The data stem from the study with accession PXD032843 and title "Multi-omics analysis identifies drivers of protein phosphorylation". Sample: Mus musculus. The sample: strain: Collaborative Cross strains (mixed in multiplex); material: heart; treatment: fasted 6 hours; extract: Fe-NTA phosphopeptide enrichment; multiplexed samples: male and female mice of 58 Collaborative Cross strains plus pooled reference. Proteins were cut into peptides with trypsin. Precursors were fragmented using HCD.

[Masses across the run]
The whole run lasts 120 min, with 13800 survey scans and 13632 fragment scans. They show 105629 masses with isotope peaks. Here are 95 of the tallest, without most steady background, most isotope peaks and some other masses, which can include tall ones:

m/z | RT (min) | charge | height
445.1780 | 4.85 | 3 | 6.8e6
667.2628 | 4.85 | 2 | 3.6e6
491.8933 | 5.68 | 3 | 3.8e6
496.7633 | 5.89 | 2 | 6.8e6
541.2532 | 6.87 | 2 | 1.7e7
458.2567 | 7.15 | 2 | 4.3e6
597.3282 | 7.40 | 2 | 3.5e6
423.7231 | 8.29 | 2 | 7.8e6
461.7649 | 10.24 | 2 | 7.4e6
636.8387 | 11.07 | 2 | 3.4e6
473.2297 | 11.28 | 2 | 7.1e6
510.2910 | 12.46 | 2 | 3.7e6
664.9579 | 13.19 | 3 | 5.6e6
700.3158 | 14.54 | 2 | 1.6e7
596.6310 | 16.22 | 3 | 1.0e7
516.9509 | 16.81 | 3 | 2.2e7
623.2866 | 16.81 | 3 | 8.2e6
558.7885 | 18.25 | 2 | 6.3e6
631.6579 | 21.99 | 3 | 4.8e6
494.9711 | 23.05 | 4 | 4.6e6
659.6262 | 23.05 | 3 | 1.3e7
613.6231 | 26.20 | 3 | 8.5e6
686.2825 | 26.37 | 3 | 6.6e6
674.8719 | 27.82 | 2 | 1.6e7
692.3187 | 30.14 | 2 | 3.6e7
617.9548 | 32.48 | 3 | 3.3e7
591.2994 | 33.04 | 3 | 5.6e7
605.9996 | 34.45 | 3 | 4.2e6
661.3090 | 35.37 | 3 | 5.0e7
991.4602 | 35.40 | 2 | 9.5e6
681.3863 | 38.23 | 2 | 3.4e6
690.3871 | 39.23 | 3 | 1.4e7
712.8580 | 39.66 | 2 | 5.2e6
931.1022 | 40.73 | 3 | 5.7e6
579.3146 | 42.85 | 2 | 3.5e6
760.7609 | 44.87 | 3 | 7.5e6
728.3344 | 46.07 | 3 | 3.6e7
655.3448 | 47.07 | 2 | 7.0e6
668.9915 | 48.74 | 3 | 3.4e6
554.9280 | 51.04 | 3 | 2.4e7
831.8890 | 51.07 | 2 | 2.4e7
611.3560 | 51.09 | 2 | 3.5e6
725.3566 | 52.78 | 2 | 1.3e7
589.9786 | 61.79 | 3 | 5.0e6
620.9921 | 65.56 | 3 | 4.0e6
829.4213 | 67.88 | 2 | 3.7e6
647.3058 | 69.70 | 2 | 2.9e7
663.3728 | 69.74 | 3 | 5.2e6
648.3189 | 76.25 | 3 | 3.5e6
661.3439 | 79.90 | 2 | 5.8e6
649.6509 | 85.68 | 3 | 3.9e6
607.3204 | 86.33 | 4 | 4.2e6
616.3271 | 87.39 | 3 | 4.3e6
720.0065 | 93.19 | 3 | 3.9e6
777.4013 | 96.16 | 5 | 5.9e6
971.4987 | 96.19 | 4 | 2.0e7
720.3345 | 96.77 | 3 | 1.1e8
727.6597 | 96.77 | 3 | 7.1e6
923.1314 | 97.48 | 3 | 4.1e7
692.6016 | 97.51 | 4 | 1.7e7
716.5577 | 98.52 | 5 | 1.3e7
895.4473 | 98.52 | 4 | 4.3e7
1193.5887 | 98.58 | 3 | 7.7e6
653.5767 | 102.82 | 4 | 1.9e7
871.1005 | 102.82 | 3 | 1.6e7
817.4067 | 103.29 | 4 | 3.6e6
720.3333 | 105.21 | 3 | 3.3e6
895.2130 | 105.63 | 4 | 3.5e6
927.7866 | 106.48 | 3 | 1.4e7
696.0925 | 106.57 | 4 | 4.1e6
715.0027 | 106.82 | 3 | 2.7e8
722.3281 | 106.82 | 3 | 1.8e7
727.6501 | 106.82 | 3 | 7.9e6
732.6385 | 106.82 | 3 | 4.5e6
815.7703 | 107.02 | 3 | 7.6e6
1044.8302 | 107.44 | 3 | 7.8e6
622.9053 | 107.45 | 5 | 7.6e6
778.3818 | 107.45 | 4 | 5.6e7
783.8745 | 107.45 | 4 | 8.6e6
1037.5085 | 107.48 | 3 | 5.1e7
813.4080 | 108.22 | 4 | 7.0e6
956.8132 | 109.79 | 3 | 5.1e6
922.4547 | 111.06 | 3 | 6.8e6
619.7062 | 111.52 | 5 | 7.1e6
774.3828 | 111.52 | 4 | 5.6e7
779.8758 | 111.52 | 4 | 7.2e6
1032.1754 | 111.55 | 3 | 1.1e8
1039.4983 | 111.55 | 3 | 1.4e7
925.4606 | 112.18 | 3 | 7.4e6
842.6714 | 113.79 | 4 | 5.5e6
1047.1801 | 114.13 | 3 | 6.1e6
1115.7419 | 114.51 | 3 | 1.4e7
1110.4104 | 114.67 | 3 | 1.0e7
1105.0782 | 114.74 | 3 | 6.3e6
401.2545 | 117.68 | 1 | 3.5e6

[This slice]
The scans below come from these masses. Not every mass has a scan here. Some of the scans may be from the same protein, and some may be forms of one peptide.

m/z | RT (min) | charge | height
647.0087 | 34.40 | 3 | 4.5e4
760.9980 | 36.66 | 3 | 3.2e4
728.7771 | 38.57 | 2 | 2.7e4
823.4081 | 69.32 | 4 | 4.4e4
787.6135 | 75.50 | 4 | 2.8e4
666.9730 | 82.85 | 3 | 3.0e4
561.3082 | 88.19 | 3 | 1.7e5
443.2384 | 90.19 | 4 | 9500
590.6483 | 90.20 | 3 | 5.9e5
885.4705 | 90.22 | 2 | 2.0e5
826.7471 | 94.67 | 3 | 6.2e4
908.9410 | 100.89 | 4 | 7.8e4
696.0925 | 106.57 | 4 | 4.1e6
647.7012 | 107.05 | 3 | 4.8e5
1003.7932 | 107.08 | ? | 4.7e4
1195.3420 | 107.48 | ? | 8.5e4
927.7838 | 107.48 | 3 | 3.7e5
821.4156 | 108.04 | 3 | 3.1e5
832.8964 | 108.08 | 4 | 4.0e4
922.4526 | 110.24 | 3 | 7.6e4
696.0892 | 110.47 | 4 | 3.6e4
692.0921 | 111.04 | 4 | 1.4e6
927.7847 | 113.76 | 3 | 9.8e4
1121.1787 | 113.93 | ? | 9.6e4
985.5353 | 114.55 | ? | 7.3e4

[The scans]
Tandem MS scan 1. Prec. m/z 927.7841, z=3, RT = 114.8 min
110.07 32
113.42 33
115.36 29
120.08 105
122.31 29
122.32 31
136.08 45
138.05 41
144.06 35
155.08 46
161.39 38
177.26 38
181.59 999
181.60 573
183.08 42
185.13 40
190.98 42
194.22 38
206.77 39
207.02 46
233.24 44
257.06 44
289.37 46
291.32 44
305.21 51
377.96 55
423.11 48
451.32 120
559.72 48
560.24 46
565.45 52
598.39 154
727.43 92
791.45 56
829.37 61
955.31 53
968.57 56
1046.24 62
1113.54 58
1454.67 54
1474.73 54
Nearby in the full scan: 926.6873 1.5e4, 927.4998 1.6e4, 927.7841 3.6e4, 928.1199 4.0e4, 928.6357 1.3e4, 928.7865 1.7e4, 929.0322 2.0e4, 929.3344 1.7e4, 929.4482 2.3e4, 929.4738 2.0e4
Marked peaks: 451.32 y1 +K(tmtpro), 598.39 y2 +F, 727.43 y3 +E, 968.57 y5 +IQ, 829.37 b5, 120.08 imm. F, 305.21 whole tag
Likeliest peptide: (tmtpro)-GSS(ph)NVFSM(ox)FEQAQIQEFK(tmtpro) - 0.50; or (tmtpro)-GS(ph)SNVFSM(ox)FEQAQIQEFK(tmtpro) - 0.30; or (tmtpro)-GSSNVFS(ph)M(ox)FEQAQIQEFK(tmtpro) - 0.10
Protein: Myosin regulatory light chain 2, atrial isoform (Myl7, Q9QVP4)

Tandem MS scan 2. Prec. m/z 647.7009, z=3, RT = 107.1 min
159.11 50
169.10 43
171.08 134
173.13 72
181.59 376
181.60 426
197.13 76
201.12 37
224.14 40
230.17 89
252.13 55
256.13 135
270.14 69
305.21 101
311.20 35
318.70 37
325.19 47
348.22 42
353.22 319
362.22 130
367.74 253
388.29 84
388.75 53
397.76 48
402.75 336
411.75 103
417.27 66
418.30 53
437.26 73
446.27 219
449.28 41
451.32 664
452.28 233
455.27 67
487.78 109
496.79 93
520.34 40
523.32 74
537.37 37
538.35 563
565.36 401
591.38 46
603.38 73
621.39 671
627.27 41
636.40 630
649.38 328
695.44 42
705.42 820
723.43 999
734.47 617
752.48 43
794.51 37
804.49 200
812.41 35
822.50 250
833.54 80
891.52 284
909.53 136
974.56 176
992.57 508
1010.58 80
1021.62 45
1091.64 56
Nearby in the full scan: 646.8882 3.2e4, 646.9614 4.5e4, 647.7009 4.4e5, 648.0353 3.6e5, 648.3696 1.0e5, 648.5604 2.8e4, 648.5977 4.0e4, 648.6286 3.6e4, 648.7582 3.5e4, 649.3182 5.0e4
Marked peaks: 451.32 y1 +K(tmtpro), 538.35 y2 +S, 452.28 b1 +(tmtpro)-F, 565.36 b2 +L, 636.40 b3 +A, 723.43 b4 +S, 822.50 b5 +V, 909.53 b6 +S, 1010.58 b7 +T, 520.34 y2-H2O, 621.39 y3-H3PO4, 311.20 y3-H3PO4++, 734.47 y4-H3PO4, 367.74 y4-H3PO4++, 833.54 y5-H3PO4, 417.27 y5-H3PO4++, 1021.62 y7-H3PO4, 705.42 b4-H2O, 804.49 b5-H2O, 891.52 b6-H2O, 992.57 b7-H2O, 1091.64 b8-H2O, 537.37 a2, 695.44 a4, 794.51 a5, 173.13 TV-CO internal, 201.12 TV internal, 305.21 whole tag
Likeliest peptide: (tmtpro)-FLASVSTVLT(ph)SK(tmtpro) - 0.50; or (tmtpro)-FIASVSTVLT(ph)SK(tmtpro) - 0.50
Protein: Hemoglobin subunit alpha (Hba, P01942) (or a close relative)

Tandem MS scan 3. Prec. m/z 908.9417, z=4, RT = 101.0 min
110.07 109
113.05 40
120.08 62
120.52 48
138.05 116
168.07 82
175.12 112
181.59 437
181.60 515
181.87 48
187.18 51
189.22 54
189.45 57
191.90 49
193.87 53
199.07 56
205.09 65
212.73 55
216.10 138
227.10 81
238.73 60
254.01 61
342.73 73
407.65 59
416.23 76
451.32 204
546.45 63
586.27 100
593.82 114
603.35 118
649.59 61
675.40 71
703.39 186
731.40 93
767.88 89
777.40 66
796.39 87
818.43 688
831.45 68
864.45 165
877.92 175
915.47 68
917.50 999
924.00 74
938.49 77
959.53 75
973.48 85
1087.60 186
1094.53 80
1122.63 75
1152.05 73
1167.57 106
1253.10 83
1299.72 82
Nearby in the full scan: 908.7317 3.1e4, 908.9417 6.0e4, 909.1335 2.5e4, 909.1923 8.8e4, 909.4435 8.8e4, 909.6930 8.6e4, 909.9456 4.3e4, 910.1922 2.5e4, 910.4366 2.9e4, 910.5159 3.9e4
Marked peaks: 175.12 y1 +R, 603.35 y5, 731.40 y6 +Q, 818.43 y7 +S, 917.50 y8 +V, 1087.60 y10 +GI, 767.88 b10++, 796.39 b11++ +G, 877.92 b12++ +Y, 1094.53 b16++, 703.39 b4-H3PO4, 831.45 b5-H3PO4, 1299.72 b9-H3PO4, 864.45 b13-H3PO4++, 1167.57 b18-H3PO4++, 1253.10 b20-H3PO4++, 216.10 SQ internal, 110.07 imm. H, 120.08 imm. F
Likeliest peptide: (tmtpro)-SES(ph)LQQNLLHGYAFSQDENGIVSQSEVIR - 0.55; or (tmtpro)-S(ph)ESLQQNLLHGYAFSQDENGIVSQSEVIR - 0.40
Protein: Phospholipid-transporting ATPase IA (Atp8a1, P70704)

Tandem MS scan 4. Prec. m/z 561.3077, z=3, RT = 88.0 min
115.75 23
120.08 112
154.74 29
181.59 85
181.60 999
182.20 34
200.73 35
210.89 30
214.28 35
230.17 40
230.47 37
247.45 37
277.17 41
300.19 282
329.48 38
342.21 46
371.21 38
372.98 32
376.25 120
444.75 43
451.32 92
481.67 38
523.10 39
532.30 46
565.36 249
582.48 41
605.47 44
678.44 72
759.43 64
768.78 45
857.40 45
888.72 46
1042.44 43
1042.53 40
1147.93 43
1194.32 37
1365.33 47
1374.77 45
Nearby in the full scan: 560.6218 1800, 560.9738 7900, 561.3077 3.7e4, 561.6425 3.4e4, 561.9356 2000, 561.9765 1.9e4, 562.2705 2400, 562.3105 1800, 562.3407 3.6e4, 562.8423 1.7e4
Marked peaks: 451.32 y1 +K(tmtpro), 565.36 y2 +N, 678.44 y3 +L, 376.25 b1 +(tmtpro)-A, 857.40 b5, 532.30 b3-H3PO4, 759.43 b5-H3PO4, 120.08 imm. F
Likeliest peptide: (tmtpro)-ASS(ph)LNFLNK(tmtpro) - 0.55; or (tmtpro)-AS(ph)SLNFLNK(tmtpro) - 0.40
Protein: Kinesin light chain (Klc2, Q91YS4)

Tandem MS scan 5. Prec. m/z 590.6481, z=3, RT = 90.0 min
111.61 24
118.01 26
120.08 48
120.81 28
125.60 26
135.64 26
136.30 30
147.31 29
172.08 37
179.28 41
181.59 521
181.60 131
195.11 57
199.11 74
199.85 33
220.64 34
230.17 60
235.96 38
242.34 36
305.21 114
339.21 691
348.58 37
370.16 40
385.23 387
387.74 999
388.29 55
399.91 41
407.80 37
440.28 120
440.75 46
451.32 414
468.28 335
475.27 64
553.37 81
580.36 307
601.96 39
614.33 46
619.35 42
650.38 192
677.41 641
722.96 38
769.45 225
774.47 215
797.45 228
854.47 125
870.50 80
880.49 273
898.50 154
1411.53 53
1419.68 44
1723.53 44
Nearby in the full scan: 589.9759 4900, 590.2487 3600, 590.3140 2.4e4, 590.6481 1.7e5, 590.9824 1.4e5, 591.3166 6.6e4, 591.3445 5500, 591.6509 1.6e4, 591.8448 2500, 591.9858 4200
Marked peaks: 451.32 y1 +K(tmtpro), 580.36 y2 +E, 677.41 y3 +P, 339.21 y3++, 774.47 y4 +P, 387.74 y4++, 468.28 b1 +(tmtpro)-Y, 650.38 b3-H3PO4, 797.45 b4-H3PO4, 898.50 b5-H3PO4, 440.28 a1, 553.37 a2, 195.11 PP internal, 199.11 TP internal, 120.08 imm. F, 305.21 whole tag
Likeliest peptide: (tmtpro)-YLS(ph)FTPPEK(tmtpro) - 0.95
Protein: Serine/threonine-protein kinase PAK 2 (Pak2, Q8CIN4)

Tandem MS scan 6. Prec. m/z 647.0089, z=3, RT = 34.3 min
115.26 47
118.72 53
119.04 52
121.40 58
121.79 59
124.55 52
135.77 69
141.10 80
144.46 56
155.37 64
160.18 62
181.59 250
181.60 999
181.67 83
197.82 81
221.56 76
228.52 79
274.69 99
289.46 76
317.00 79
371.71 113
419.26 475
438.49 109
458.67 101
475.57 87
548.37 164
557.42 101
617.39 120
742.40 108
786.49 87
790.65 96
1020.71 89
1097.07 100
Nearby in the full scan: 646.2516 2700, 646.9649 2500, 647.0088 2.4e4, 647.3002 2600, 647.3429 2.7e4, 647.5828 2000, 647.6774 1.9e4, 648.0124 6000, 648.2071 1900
Marked peaks: 548.37 y2 +PK(tmtpro), 274.69 y2++, 419.26 b1 +(tmtpro)-N, 742.40 b4 +PPE, 617.39 y3-H3PO4
Likeliest peptide: (tmtpro)-NPPEAATAPAS(ph)PK(tmtpro) - 0.85; or none of these - 0.15
Protein: Neural cell adhesion molecule 1 (Ncam1, P13595)

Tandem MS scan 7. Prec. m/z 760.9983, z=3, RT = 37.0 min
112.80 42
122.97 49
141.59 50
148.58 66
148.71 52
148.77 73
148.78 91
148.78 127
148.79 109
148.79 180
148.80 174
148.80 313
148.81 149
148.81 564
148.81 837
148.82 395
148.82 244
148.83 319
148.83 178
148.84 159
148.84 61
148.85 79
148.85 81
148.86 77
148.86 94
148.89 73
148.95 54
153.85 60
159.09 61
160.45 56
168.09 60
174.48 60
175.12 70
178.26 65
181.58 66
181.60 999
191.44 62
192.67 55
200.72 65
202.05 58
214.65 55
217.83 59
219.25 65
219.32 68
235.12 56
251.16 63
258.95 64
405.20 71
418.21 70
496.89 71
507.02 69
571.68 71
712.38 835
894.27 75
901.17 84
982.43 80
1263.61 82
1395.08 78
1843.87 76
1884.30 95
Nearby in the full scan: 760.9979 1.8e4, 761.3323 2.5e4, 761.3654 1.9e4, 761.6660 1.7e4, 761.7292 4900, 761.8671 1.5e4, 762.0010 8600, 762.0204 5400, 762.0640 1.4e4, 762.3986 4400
Marked peaks: nothing assigned
Likeliest peptide: no reliable match

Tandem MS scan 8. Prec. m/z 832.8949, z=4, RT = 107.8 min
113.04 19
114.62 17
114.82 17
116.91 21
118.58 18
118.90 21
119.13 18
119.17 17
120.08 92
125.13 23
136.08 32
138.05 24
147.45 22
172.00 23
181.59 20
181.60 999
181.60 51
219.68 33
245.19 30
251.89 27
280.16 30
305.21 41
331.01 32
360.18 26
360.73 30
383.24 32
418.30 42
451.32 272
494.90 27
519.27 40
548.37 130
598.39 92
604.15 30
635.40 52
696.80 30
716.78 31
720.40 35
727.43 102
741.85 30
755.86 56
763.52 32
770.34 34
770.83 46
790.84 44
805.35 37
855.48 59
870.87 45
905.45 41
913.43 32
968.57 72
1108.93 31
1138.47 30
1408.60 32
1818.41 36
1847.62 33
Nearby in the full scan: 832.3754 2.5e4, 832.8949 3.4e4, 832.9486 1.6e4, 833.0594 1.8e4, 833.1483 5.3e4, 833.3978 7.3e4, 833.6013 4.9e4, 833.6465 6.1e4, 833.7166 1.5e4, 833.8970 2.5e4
Marked peaks: 451.32 y1 +K(tmtpro), 598.39 y2 +F, 727.43 y3 +E, 855.48 y4 +Q, 968.57 y5 +I, 696.80 b9++, 770.34 b10++ +F, 120.08 imm. F, 305.21 whole tag
Likeliest peptide: (tmtpro)-QAQRGS(ph)S(ph)NVFSMFEQAQIQEFK(tmtpro) - 0.80; or none of these - 0.20
Protein: Myosin regulatory light chain 2, atrial isoform (Myl7, Q9QVP4), if the peptide is right

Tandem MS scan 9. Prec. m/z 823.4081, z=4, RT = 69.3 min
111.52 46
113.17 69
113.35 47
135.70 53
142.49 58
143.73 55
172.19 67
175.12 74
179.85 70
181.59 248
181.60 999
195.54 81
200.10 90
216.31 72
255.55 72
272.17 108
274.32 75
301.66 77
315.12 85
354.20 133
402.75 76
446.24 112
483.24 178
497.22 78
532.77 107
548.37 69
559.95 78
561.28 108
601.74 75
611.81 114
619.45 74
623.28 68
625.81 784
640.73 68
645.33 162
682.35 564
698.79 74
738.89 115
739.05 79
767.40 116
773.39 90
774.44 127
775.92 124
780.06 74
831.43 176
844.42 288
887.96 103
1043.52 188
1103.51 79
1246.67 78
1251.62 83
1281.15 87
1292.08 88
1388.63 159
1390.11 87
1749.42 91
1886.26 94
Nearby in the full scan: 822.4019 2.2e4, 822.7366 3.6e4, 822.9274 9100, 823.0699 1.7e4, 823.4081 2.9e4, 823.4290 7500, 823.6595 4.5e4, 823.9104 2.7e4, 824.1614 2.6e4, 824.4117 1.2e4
Marked peaks: 175.12 y1 +R, 446.24 y4 +AEA, 645.33 y6 +AQ, 773.39 y7 +Q, 844.42 y8 +A, 1043.52 y10 +AQ, 1388.63 y14, 354.20 b3++ +(tmtpro)-HHQ, 483.24 b5++ +EE, 532.77 b6++ +V, 561.28 b7++ +G, 625.81 b8++ +E, 682.35 b9++ +L, 738.89 b10++ +L, 767.40 b11++ +G, 831.43 b12++ +Q, 887.96 b13++ +I, 200.10 AQ internal
Likeliest peptide: (tmtpro)-HHQEEVGELLGQIQGC(cam)GAAQAQAQAEAR - 0.99
Protein: Neurofilament heavy polypeptide (Nefh, P19246)

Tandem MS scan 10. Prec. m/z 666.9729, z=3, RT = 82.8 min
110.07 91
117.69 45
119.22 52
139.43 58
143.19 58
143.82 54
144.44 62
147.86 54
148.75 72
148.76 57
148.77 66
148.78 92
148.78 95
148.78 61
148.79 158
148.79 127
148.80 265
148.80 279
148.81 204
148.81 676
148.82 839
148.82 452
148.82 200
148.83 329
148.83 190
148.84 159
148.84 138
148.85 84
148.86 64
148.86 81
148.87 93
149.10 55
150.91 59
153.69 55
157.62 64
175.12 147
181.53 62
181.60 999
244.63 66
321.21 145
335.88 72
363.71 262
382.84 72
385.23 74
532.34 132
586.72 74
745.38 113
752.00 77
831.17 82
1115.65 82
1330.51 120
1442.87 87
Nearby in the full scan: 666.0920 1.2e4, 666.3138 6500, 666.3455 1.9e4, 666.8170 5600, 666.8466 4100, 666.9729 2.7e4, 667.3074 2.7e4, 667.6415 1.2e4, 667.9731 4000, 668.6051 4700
Marked peaks: nothing assigned
Likeliest peptide: no confident match

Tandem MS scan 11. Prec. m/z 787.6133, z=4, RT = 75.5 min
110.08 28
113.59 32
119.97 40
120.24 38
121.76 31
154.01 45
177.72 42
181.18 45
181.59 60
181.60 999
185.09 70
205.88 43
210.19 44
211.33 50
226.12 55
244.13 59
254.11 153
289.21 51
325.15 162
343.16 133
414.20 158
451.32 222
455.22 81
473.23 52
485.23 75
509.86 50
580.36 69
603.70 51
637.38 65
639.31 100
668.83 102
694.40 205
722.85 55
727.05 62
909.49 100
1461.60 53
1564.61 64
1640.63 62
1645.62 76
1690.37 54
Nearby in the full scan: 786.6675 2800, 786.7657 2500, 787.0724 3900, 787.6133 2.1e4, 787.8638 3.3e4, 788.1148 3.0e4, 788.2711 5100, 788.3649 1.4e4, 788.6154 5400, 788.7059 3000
Marked peaks: 451.32 y1 +K(tmtpro), 580.36 y2 +E, 637.38 y3 +G, 694.40 y4 +G, 909.49 y7 +GSA, 668.83 y12++, 185.09 b2 +(ac)-AA, 343.16 b4 +SA, 414.20 b5 +A, 485.23 b6 +A, 254.11 b3-H2O, 325.15 b4-H2O, 639.31 b8-H2O, 244.13 a3
Likeliest peptide: (ac)-AASAAATAAASAATAASAASGS(ph)PGSGEGSAGGEK(tmtpro) - 0.30; or (ac)-AASAAATAAAS(ph)AATAASAASGSPGSGEGSAGGEK(tmtpro) - 0.20; or (ac)-AASAAAT(ph)AAASAATAASAASGSPGSGEGSAGGEK(tmtpro) - 0.15; or (ac)-AASAAATAAASAATAAS(ph)AASGSPGSGEGSAGGEK(tmtpro) - 0.10; or none of these - 0.25
Protein: Transcription intermediary factor 1-beta (Trim28, Q62318), if the peptide is right

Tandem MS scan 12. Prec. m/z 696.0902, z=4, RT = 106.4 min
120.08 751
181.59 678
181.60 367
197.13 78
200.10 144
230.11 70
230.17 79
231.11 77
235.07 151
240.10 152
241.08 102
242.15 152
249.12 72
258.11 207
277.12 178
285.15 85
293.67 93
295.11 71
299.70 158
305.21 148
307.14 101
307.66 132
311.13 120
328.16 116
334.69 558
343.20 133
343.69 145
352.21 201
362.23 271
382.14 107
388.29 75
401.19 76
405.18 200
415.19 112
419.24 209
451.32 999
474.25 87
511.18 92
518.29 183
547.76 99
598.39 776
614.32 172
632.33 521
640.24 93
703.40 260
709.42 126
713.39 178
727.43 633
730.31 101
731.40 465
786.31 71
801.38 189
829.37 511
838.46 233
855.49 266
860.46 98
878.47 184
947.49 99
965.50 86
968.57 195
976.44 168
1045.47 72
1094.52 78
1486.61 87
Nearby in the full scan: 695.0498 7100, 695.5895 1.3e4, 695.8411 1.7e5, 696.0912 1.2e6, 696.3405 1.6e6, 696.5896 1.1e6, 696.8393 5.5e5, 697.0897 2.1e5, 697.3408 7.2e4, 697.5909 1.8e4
Marked peaks: 451.32 y1 +K(tmtpro), 598.39 y2 +F, 299.70 y2++, 727.43 y3 +E, 855.49 y4 +Q, 968.57 y5 +I, 362.23 b1 +(tmtpro)-G, 730.31 b4 +SS(ph)N, 829.37 b5 +V, 976.44 b6 +F, 1486.61 b10, 709.42 y3-H2O, 838.46 y4-NH3, 419.24 y4-H2O++, 518.29 b3-H3PO4, 632.33 b4-H3PO4, 731.40 b5-H3PO4, 878.47 b6-H3PO4, 965.50 b7-H3PO4, 1045.47 b7-H2O, 801.38 a5, 200.10 QA internal, 230.11 EQ-CO internal, 235.07 SM(ox) internal, 240.10 EQ-H2O internal, 242.15 QI internal, 249.12 FE-CO internal, 258.11 EQ internal, 277.12 FE internal, 295.11 M(ox)F internal, 328.16 QAQ internal, 382.14 FSM(ox) internal, 405.18 FEQ internal, 511.18 SM(ox)FE internal, 120.08 imm. F, 305.21 whole tag
Likeliest peptide: (tmtpro)-GSS(ph)NVFSM(ox)FEQAQIQEFK(tmtpro) - 0.60; or (tmtpro)-GS(ph)SNVFSM(ox)FEQAQIQEFK(tmtpro) - 0.40
Protein: Myosin regulatory light chain 2, atrial isoform (Myl7, Q9QVP4)

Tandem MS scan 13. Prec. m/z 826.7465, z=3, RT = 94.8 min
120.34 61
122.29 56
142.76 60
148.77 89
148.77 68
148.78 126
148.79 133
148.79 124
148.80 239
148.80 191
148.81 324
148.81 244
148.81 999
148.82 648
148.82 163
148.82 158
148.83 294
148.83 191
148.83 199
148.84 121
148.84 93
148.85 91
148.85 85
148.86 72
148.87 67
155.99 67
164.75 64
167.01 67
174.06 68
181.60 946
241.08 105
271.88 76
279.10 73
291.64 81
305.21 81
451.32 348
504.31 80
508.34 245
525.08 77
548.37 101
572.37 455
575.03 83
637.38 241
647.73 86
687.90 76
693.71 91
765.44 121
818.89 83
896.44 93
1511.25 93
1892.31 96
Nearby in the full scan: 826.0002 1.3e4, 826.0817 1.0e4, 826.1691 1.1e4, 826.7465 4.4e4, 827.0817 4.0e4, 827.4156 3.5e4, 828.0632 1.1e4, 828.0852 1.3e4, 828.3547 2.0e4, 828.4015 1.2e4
Marked peaks: 451.32 y1 +K(tmtpro), 508.34 y2 +G, 637.38 y3 +E, 765.44 y4 +Q, 896.44 b5, 572.37 b3-H3PO4, 305.21 whole tag
Likeliest peptide: (tmtpro)-VS(ph)VPEEELDAM(ox)LQEGK(tmtpro) - 0.90
Protein: Myosin regulatory light chain 2, atrial isoform (Myl7, Q9QVP4)

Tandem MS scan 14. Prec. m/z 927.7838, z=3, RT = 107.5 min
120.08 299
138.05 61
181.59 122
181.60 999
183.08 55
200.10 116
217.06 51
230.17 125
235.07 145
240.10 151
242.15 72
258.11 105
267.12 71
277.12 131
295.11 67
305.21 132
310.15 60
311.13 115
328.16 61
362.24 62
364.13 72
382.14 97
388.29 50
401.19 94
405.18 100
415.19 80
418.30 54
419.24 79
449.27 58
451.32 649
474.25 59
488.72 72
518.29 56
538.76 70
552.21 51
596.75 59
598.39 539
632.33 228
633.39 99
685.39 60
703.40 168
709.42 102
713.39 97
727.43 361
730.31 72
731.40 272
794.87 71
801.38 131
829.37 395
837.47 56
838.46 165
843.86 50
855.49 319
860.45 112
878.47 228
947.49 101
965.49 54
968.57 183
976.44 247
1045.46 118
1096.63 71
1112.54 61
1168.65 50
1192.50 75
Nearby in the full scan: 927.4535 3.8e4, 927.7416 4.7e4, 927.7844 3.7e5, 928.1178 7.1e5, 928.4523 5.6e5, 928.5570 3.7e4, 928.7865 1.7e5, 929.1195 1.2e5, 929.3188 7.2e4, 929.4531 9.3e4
Marked peaks: 451.32 y1 +K(tmtpro), 598.39 y2 +F, 727.43 y3 +E, 855.49 y4 +Q, 968.57 y5 +I, 1096.63 y6 +Q, 362.24 b1 +(tmtpro)-G, 449.27 b2 +S, 730.31 b4 +S(ph)N, 829.37 b5 +V, 976.44 b6 +F, 709.42 y3-H2O, 837.47 y4-H2O, 838.46 y4-NH3, 419.24 y4-H2O++, 518.29 b3-H3PO4, 632.33 b4-H3PO4, 731.40 b5-H3PO4, 878.47 b6-H3PO4, 965.49 b7-H3PO4, 1045.46 b7-H2O, 1112.54 b8-H3PO4, 1192.50 b8-H2O, 801.38 a5, 200.10 QA internal, 217.06 SM(ox)-H2O internal, 235.07 SM(ox) internal, 240.10 EQ-H2O internal, 242.15 QI internal, 258.11 EQ internal, 267.12 M(ox)F-CO internal, 277.12 FE internal, 295.11 M(ox)F internal, 328.16 QAQ internal, 364.13 FSM(ox)-H2O internal, 382.14 FSM(ox) internal, 405.18 FEQ internal, 552.21 M(ox)FEQ internal, 120.08 imm. F, 305.21 whole tag
Likeliest peptide: (tmtpro)-GSS(ph)NVFSM(ox)FEQAQIQEFK(tmtpro) - 0.95
Protein: Myosin regulatory light chain 2, atrial isoform (Myl7, Q9QVP4)

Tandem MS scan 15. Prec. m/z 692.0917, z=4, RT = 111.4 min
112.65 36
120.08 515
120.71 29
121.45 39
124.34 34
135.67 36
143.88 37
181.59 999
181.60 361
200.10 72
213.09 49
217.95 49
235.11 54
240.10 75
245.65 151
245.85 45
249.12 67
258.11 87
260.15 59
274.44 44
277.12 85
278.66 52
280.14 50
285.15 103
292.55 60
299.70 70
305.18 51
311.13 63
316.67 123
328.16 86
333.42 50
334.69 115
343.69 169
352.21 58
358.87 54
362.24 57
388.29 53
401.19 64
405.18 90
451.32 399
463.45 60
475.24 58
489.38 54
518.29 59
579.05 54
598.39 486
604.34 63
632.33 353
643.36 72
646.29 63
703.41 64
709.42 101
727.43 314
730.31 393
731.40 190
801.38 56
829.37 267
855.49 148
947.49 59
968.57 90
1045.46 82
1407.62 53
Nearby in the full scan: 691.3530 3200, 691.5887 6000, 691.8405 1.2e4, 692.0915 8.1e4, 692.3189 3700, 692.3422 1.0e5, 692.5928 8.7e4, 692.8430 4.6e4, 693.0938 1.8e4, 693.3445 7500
Relative to scan 14, the neutral mass is about 15.99 Da lighter. Shared peaks include scan 14's b1, b4, b5, y1, y2, y3, y4 and y5.
Marked peaks: 451.32 y1 +K(tmtpro), 598.39 y2 +F, 299.70 y2++, 727.43 y3 +E, 855.49 y4 +Q, 968.57 y5 +I, 362.24 b1 +(tmtpro)-G, 730.31 b4 +S(ph)SN, 829.37 b5 +V, 709.42 y3-H2O, 518.29 b3-H3PO4, 632.33 b4-H3PO4, 731.40 b5-H3PO4, 1045.46 b7-H2O, 801.38 a5, 200.10 QA internal, 235.11 FS internal, 240.10 EQ-H2O internal, 249.12 FE-CO internal, 258.11 EQ internal, 277.12 FE internal, 328.16 QAQ internal, 405.18 FEQ internal, 120.08 imm. F
Likeliest peptide: (tmtpro)-GS(ph)SNVFSMFEQAQIQEFK(tmtpro) - 0.55; or (tmtpro)-GSS(ph)NVFSMFEQAQIQEFK(tmtpro) - 0.40
Protein: Myosin regulatory light chain 2, atrial isoform (Myl7, Q9QVP4)

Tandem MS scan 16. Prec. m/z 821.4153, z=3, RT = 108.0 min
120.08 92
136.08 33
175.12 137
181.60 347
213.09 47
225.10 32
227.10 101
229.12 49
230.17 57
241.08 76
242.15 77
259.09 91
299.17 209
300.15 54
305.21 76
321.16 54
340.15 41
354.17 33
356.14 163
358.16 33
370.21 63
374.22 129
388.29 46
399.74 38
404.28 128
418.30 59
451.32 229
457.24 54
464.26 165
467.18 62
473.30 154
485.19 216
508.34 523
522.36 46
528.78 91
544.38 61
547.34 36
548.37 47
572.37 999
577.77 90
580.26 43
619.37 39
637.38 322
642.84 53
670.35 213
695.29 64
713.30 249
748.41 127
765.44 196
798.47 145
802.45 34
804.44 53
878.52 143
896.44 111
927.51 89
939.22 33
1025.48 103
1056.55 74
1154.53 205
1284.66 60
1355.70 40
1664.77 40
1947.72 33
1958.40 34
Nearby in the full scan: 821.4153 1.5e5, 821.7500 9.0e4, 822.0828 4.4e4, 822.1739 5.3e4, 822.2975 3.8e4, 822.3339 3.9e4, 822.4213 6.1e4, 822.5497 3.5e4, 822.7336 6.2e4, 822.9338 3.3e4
Relative to scan 13, this peptide measures about 15.99 Da lighter. Shared peaks include scan 13's b5, y1, y2, y3 and y4.
Marked peaks: 451.32 y1 +K(tmtpro), 508.34 y2 +G, 637.38 y3 +E, 765.44 y4 +Q, 878.52 y5 +L, 404.28 b1 +(tmtpro)-V, 670.35 b3 +S(ph)V, 896.44 b5 +PE, 1025.48 b6 +E, 1154.53 b7 +E, 619.37 y3-H2O, 748.41 y4-NH3, 374.22 y4-H2O++, 473.30 b2-H3PO4, 572.37 b3-H3PO4, 798.47 b5-H3PO4, 927.51 b6-H3PO4, 1056.55 b7-H3PO4, 1284.66 b9-H3PO4, 1355.70 b10-H3PO4, 227.10 PE internal, 229.12 LD internal, 241.08 EE-H2O internal, 242.15 LQ internal, 259.09 EE internal, 300.15 LDA internal, 340.15 ELD-H2O internal, 356.14 PEE internal, 358.16 ELD internal, 485.19 PEEE internal, 713.30 PEEELD internal, 305.21 whole tag
Likeliest peptide: (tmtpro)-VS(ph)VPEEELDAMLQEGK(tmtpro) - 0.99
Protein: Myosin regulatory light chain 2, atrial isoform (Myl7, Q9QVP4)

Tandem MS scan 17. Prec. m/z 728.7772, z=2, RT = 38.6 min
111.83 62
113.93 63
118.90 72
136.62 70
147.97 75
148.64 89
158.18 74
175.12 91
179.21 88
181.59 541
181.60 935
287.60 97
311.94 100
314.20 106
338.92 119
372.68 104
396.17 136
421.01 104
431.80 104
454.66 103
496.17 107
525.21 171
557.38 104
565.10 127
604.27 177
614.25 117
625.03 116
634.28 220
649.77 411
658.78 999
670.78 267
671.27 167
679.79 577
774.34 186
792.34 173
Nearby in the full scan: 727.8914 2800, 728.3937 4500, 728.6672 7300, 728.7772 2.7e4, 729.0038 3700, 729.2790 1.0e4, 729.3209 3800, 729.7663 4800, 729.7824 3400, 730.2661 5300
Marked peaks: nothing assigned
Likeliest peptide: no reliable match

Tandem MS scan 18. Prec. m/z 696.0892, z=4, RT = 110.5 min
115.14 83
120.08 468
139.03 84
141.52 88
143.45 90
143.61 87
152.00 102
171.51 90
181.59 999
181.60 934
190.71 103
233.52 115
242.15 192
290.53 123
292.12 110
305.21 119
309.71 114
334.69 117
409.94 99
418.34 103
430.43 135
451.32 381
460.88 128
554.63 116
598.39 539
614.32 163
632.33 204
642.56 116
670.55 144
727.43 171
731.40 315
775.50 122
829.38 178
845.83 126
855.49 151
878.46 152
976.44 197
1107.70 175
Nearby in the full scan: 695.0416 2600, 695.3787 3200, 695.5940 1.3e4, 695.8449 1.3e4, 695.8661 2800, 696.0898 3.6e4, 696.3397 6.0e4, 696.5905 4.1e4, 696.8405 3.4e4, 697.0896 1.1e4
The same neutral mass as scan 14, in a different charge state, but 3 min later. The peaks in common include that scan's b5, b6, y1, y2, y3 and y4.
Marked peaks: 451.32 y1 +K(tmtpro), 598.39 y2 +F, 727.43 y3 +E, 855.49 y4 +Q, 829.38 b5, 976.44 b6 +F, 632.33 b4-H3PO4, 731.40 b5-H3PO4, 878.46 b6-H3PO4, 120.08 imm. F, 305.21 whole tag
Likeliest peptide: (tmtpro)-GSS(ph)NVFSM(ox)FEQAQIQEFK(tmtpro) - 0.55; or (tmtpro)-GS(ph)SNVFSM(ox)FEQAQIQEFK(tmtpro) - 0.35
Protein: Myosin regulatory light chain 2, atrial isoform (Myl7, Q9QVP4)

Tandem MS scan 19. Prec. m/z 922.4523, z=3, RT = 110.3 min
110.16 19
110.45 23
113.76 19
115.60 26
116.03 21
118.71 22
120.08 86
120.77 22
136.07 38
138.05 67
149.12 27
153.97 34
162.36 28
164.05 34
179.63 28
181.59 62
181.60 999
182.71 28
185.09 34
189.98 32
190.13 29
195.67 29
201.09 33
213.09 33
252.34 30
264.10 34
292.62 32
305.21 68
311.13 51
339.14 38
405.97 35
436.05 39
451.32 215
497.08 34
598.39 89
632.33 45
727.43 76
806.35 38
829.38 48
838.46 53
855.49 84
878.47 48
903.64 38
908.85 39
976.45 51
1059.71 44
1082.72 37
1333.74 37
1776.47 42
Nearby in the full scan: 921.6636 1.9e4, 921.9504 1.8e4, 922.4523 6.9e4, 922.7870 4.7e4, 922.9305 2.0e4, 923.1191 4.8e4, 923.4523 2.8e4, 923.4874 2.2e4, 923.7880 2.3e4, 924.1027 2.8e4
Relative to scan 14, the neutral mass is about 15.99 Da lighter. The peaks in common include that scan's b5, b6, y1, y2, y3 and y4.
Marked peaks: 451.32 y1 +K(tmtpro), 598.39 y2 +F, 727.43 y3 +E, 855.49 y4 +Q, 829.38 b5, 976.45 b6 +F, 838.46 y4-NH3, 632.33 b4-H3PO4, 878.47 b6-H3PO4, 120.08 imm. F, 305.21 whole tag
Likeliest peptide: (tmtpro)-GSS(ph)NVFSMFEQAQIQEFK(tmtpro) - 0.55; or (tmtpro)-GS(ph)SNVFSMFEQAQIQEFK(tmtpro) - 0.35
Protein: Myosin regulatory light chain 2, atrial isoform (Myl7, Q9QVP4)

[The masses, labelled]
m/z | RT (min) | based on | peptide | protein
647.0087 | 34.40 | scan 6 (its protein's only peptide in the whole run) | (tmtpro)-NPPEAATAPAS(ph)PK(tmtpro) | Ncam1 (rests on one peptide)
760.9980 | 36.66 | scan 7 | unassigned | -
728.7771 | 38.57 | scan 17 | unassigned | -
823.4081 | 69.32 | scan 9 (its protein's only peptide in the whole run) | (tmtpro)-HHQEEVGELLGQIQGC(cam)GAAQAQAQAEAR | Nefh (rests on one peptide)
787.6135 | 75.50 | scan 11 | (ac)-AASAAATAAASAATAASAASGS(ph)PGSGEGSAGGEK(tmtpro) (only a guess) | Trim28, if the peptide is right
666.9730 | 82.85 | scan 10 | unassigned | -
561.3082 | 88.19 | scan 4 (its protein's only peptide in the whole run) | (tmtpro)-ASS(ph)LNFLNK(tmtpro) (site uncertain) | Klc2 (rests on one peptide)
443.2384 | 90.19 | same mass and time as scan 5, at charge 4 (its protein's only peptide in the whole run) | (tmtpro)-YLS(ph)FTPPEK(tmtpro) | Pak2 (rests on one peptide)
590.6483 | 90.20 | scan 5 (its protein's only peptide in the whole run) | (tmtpro)-YLS(ph)FTPPEK(tmtpro) | Pak2 (rests on one peptide)
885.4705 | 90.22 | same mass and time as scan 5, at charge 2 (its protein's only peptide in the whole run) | (tmtpro)-YLS(ph)FTPPEK(tmtpro) | Pak2 (rests on one peptide)
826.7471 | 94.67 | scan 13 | (tmtpro)-VS(ph)VPEEELDAM(ox)LQEGK(tmtpro) | Myl7
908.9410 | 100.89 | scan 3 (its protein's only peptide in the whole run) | (tmtpro)-SES(ph)LQQNLLHGYAFSQDENGIVSQSEVIR (site uncertain) | Atp8a1 (rests on one peptide)
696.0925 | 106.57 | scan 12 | (tmtpro)-GSS(ph)NVFSM(ox)FEQAQIQEFK(tmtpro) (site uncertain) | Myl7
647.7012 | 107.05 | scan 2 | (tmtpro)-FLASVSTVLT(ph)SK(tmtpro) (I or L uncertain) | Hba (or a close relative)
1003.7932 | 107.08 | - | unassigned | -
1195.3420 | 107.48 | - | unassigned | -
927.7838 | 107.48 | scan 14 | (tmtpro)-GSS(ph)NVFSM(ox)FEQAQIQEFK(tmtpro) | Myl7
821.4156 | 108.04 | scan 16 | (tmtpro)-VS(ph)VPEEELDAMLQEGK(tmtpro) | Myl7
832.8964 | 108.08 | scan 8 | (tmtpro)-QAQRGS(ph)S(ph)NVFSMFEQAQIQEFK(tmtpro) (uncertain) | Myl7, if the peptide is right
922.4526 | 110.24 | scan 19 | (tmtpro)-GSS(ph)NVFSMFEQAQIQEFK(tmtpro) (site uncertain) | Myl7
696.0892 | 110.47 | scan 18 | (tmtpro)-GSS(ph)NVFSM(ox)FEQAQIQEFK(tmtpro) (site uncertain) | Myl7
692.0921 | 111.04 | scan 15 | (tmtpro)-GS(ph)SNVFSMFEQAQIQEFK(tmtpro) (site uncertain) | Myl7
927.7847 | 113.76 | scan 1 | (tmtpro)-GSS(ph)NVFSM(ox)FEQAQIQEFK(tmtpro) (site uncertain) | Myl7
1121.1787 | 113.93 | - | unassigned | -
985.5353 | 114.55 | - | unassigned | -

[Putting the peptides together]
- Scans 1, 12, 13, 14, 15, 16, 18 and 19: 2 peptides of Myosin regulatory light chain 2, atrial isoform (Myl7, Q9QVP4). These scans cover residues 21-38 and 67-82 of its 175 residues. Scan 8 may belong here too.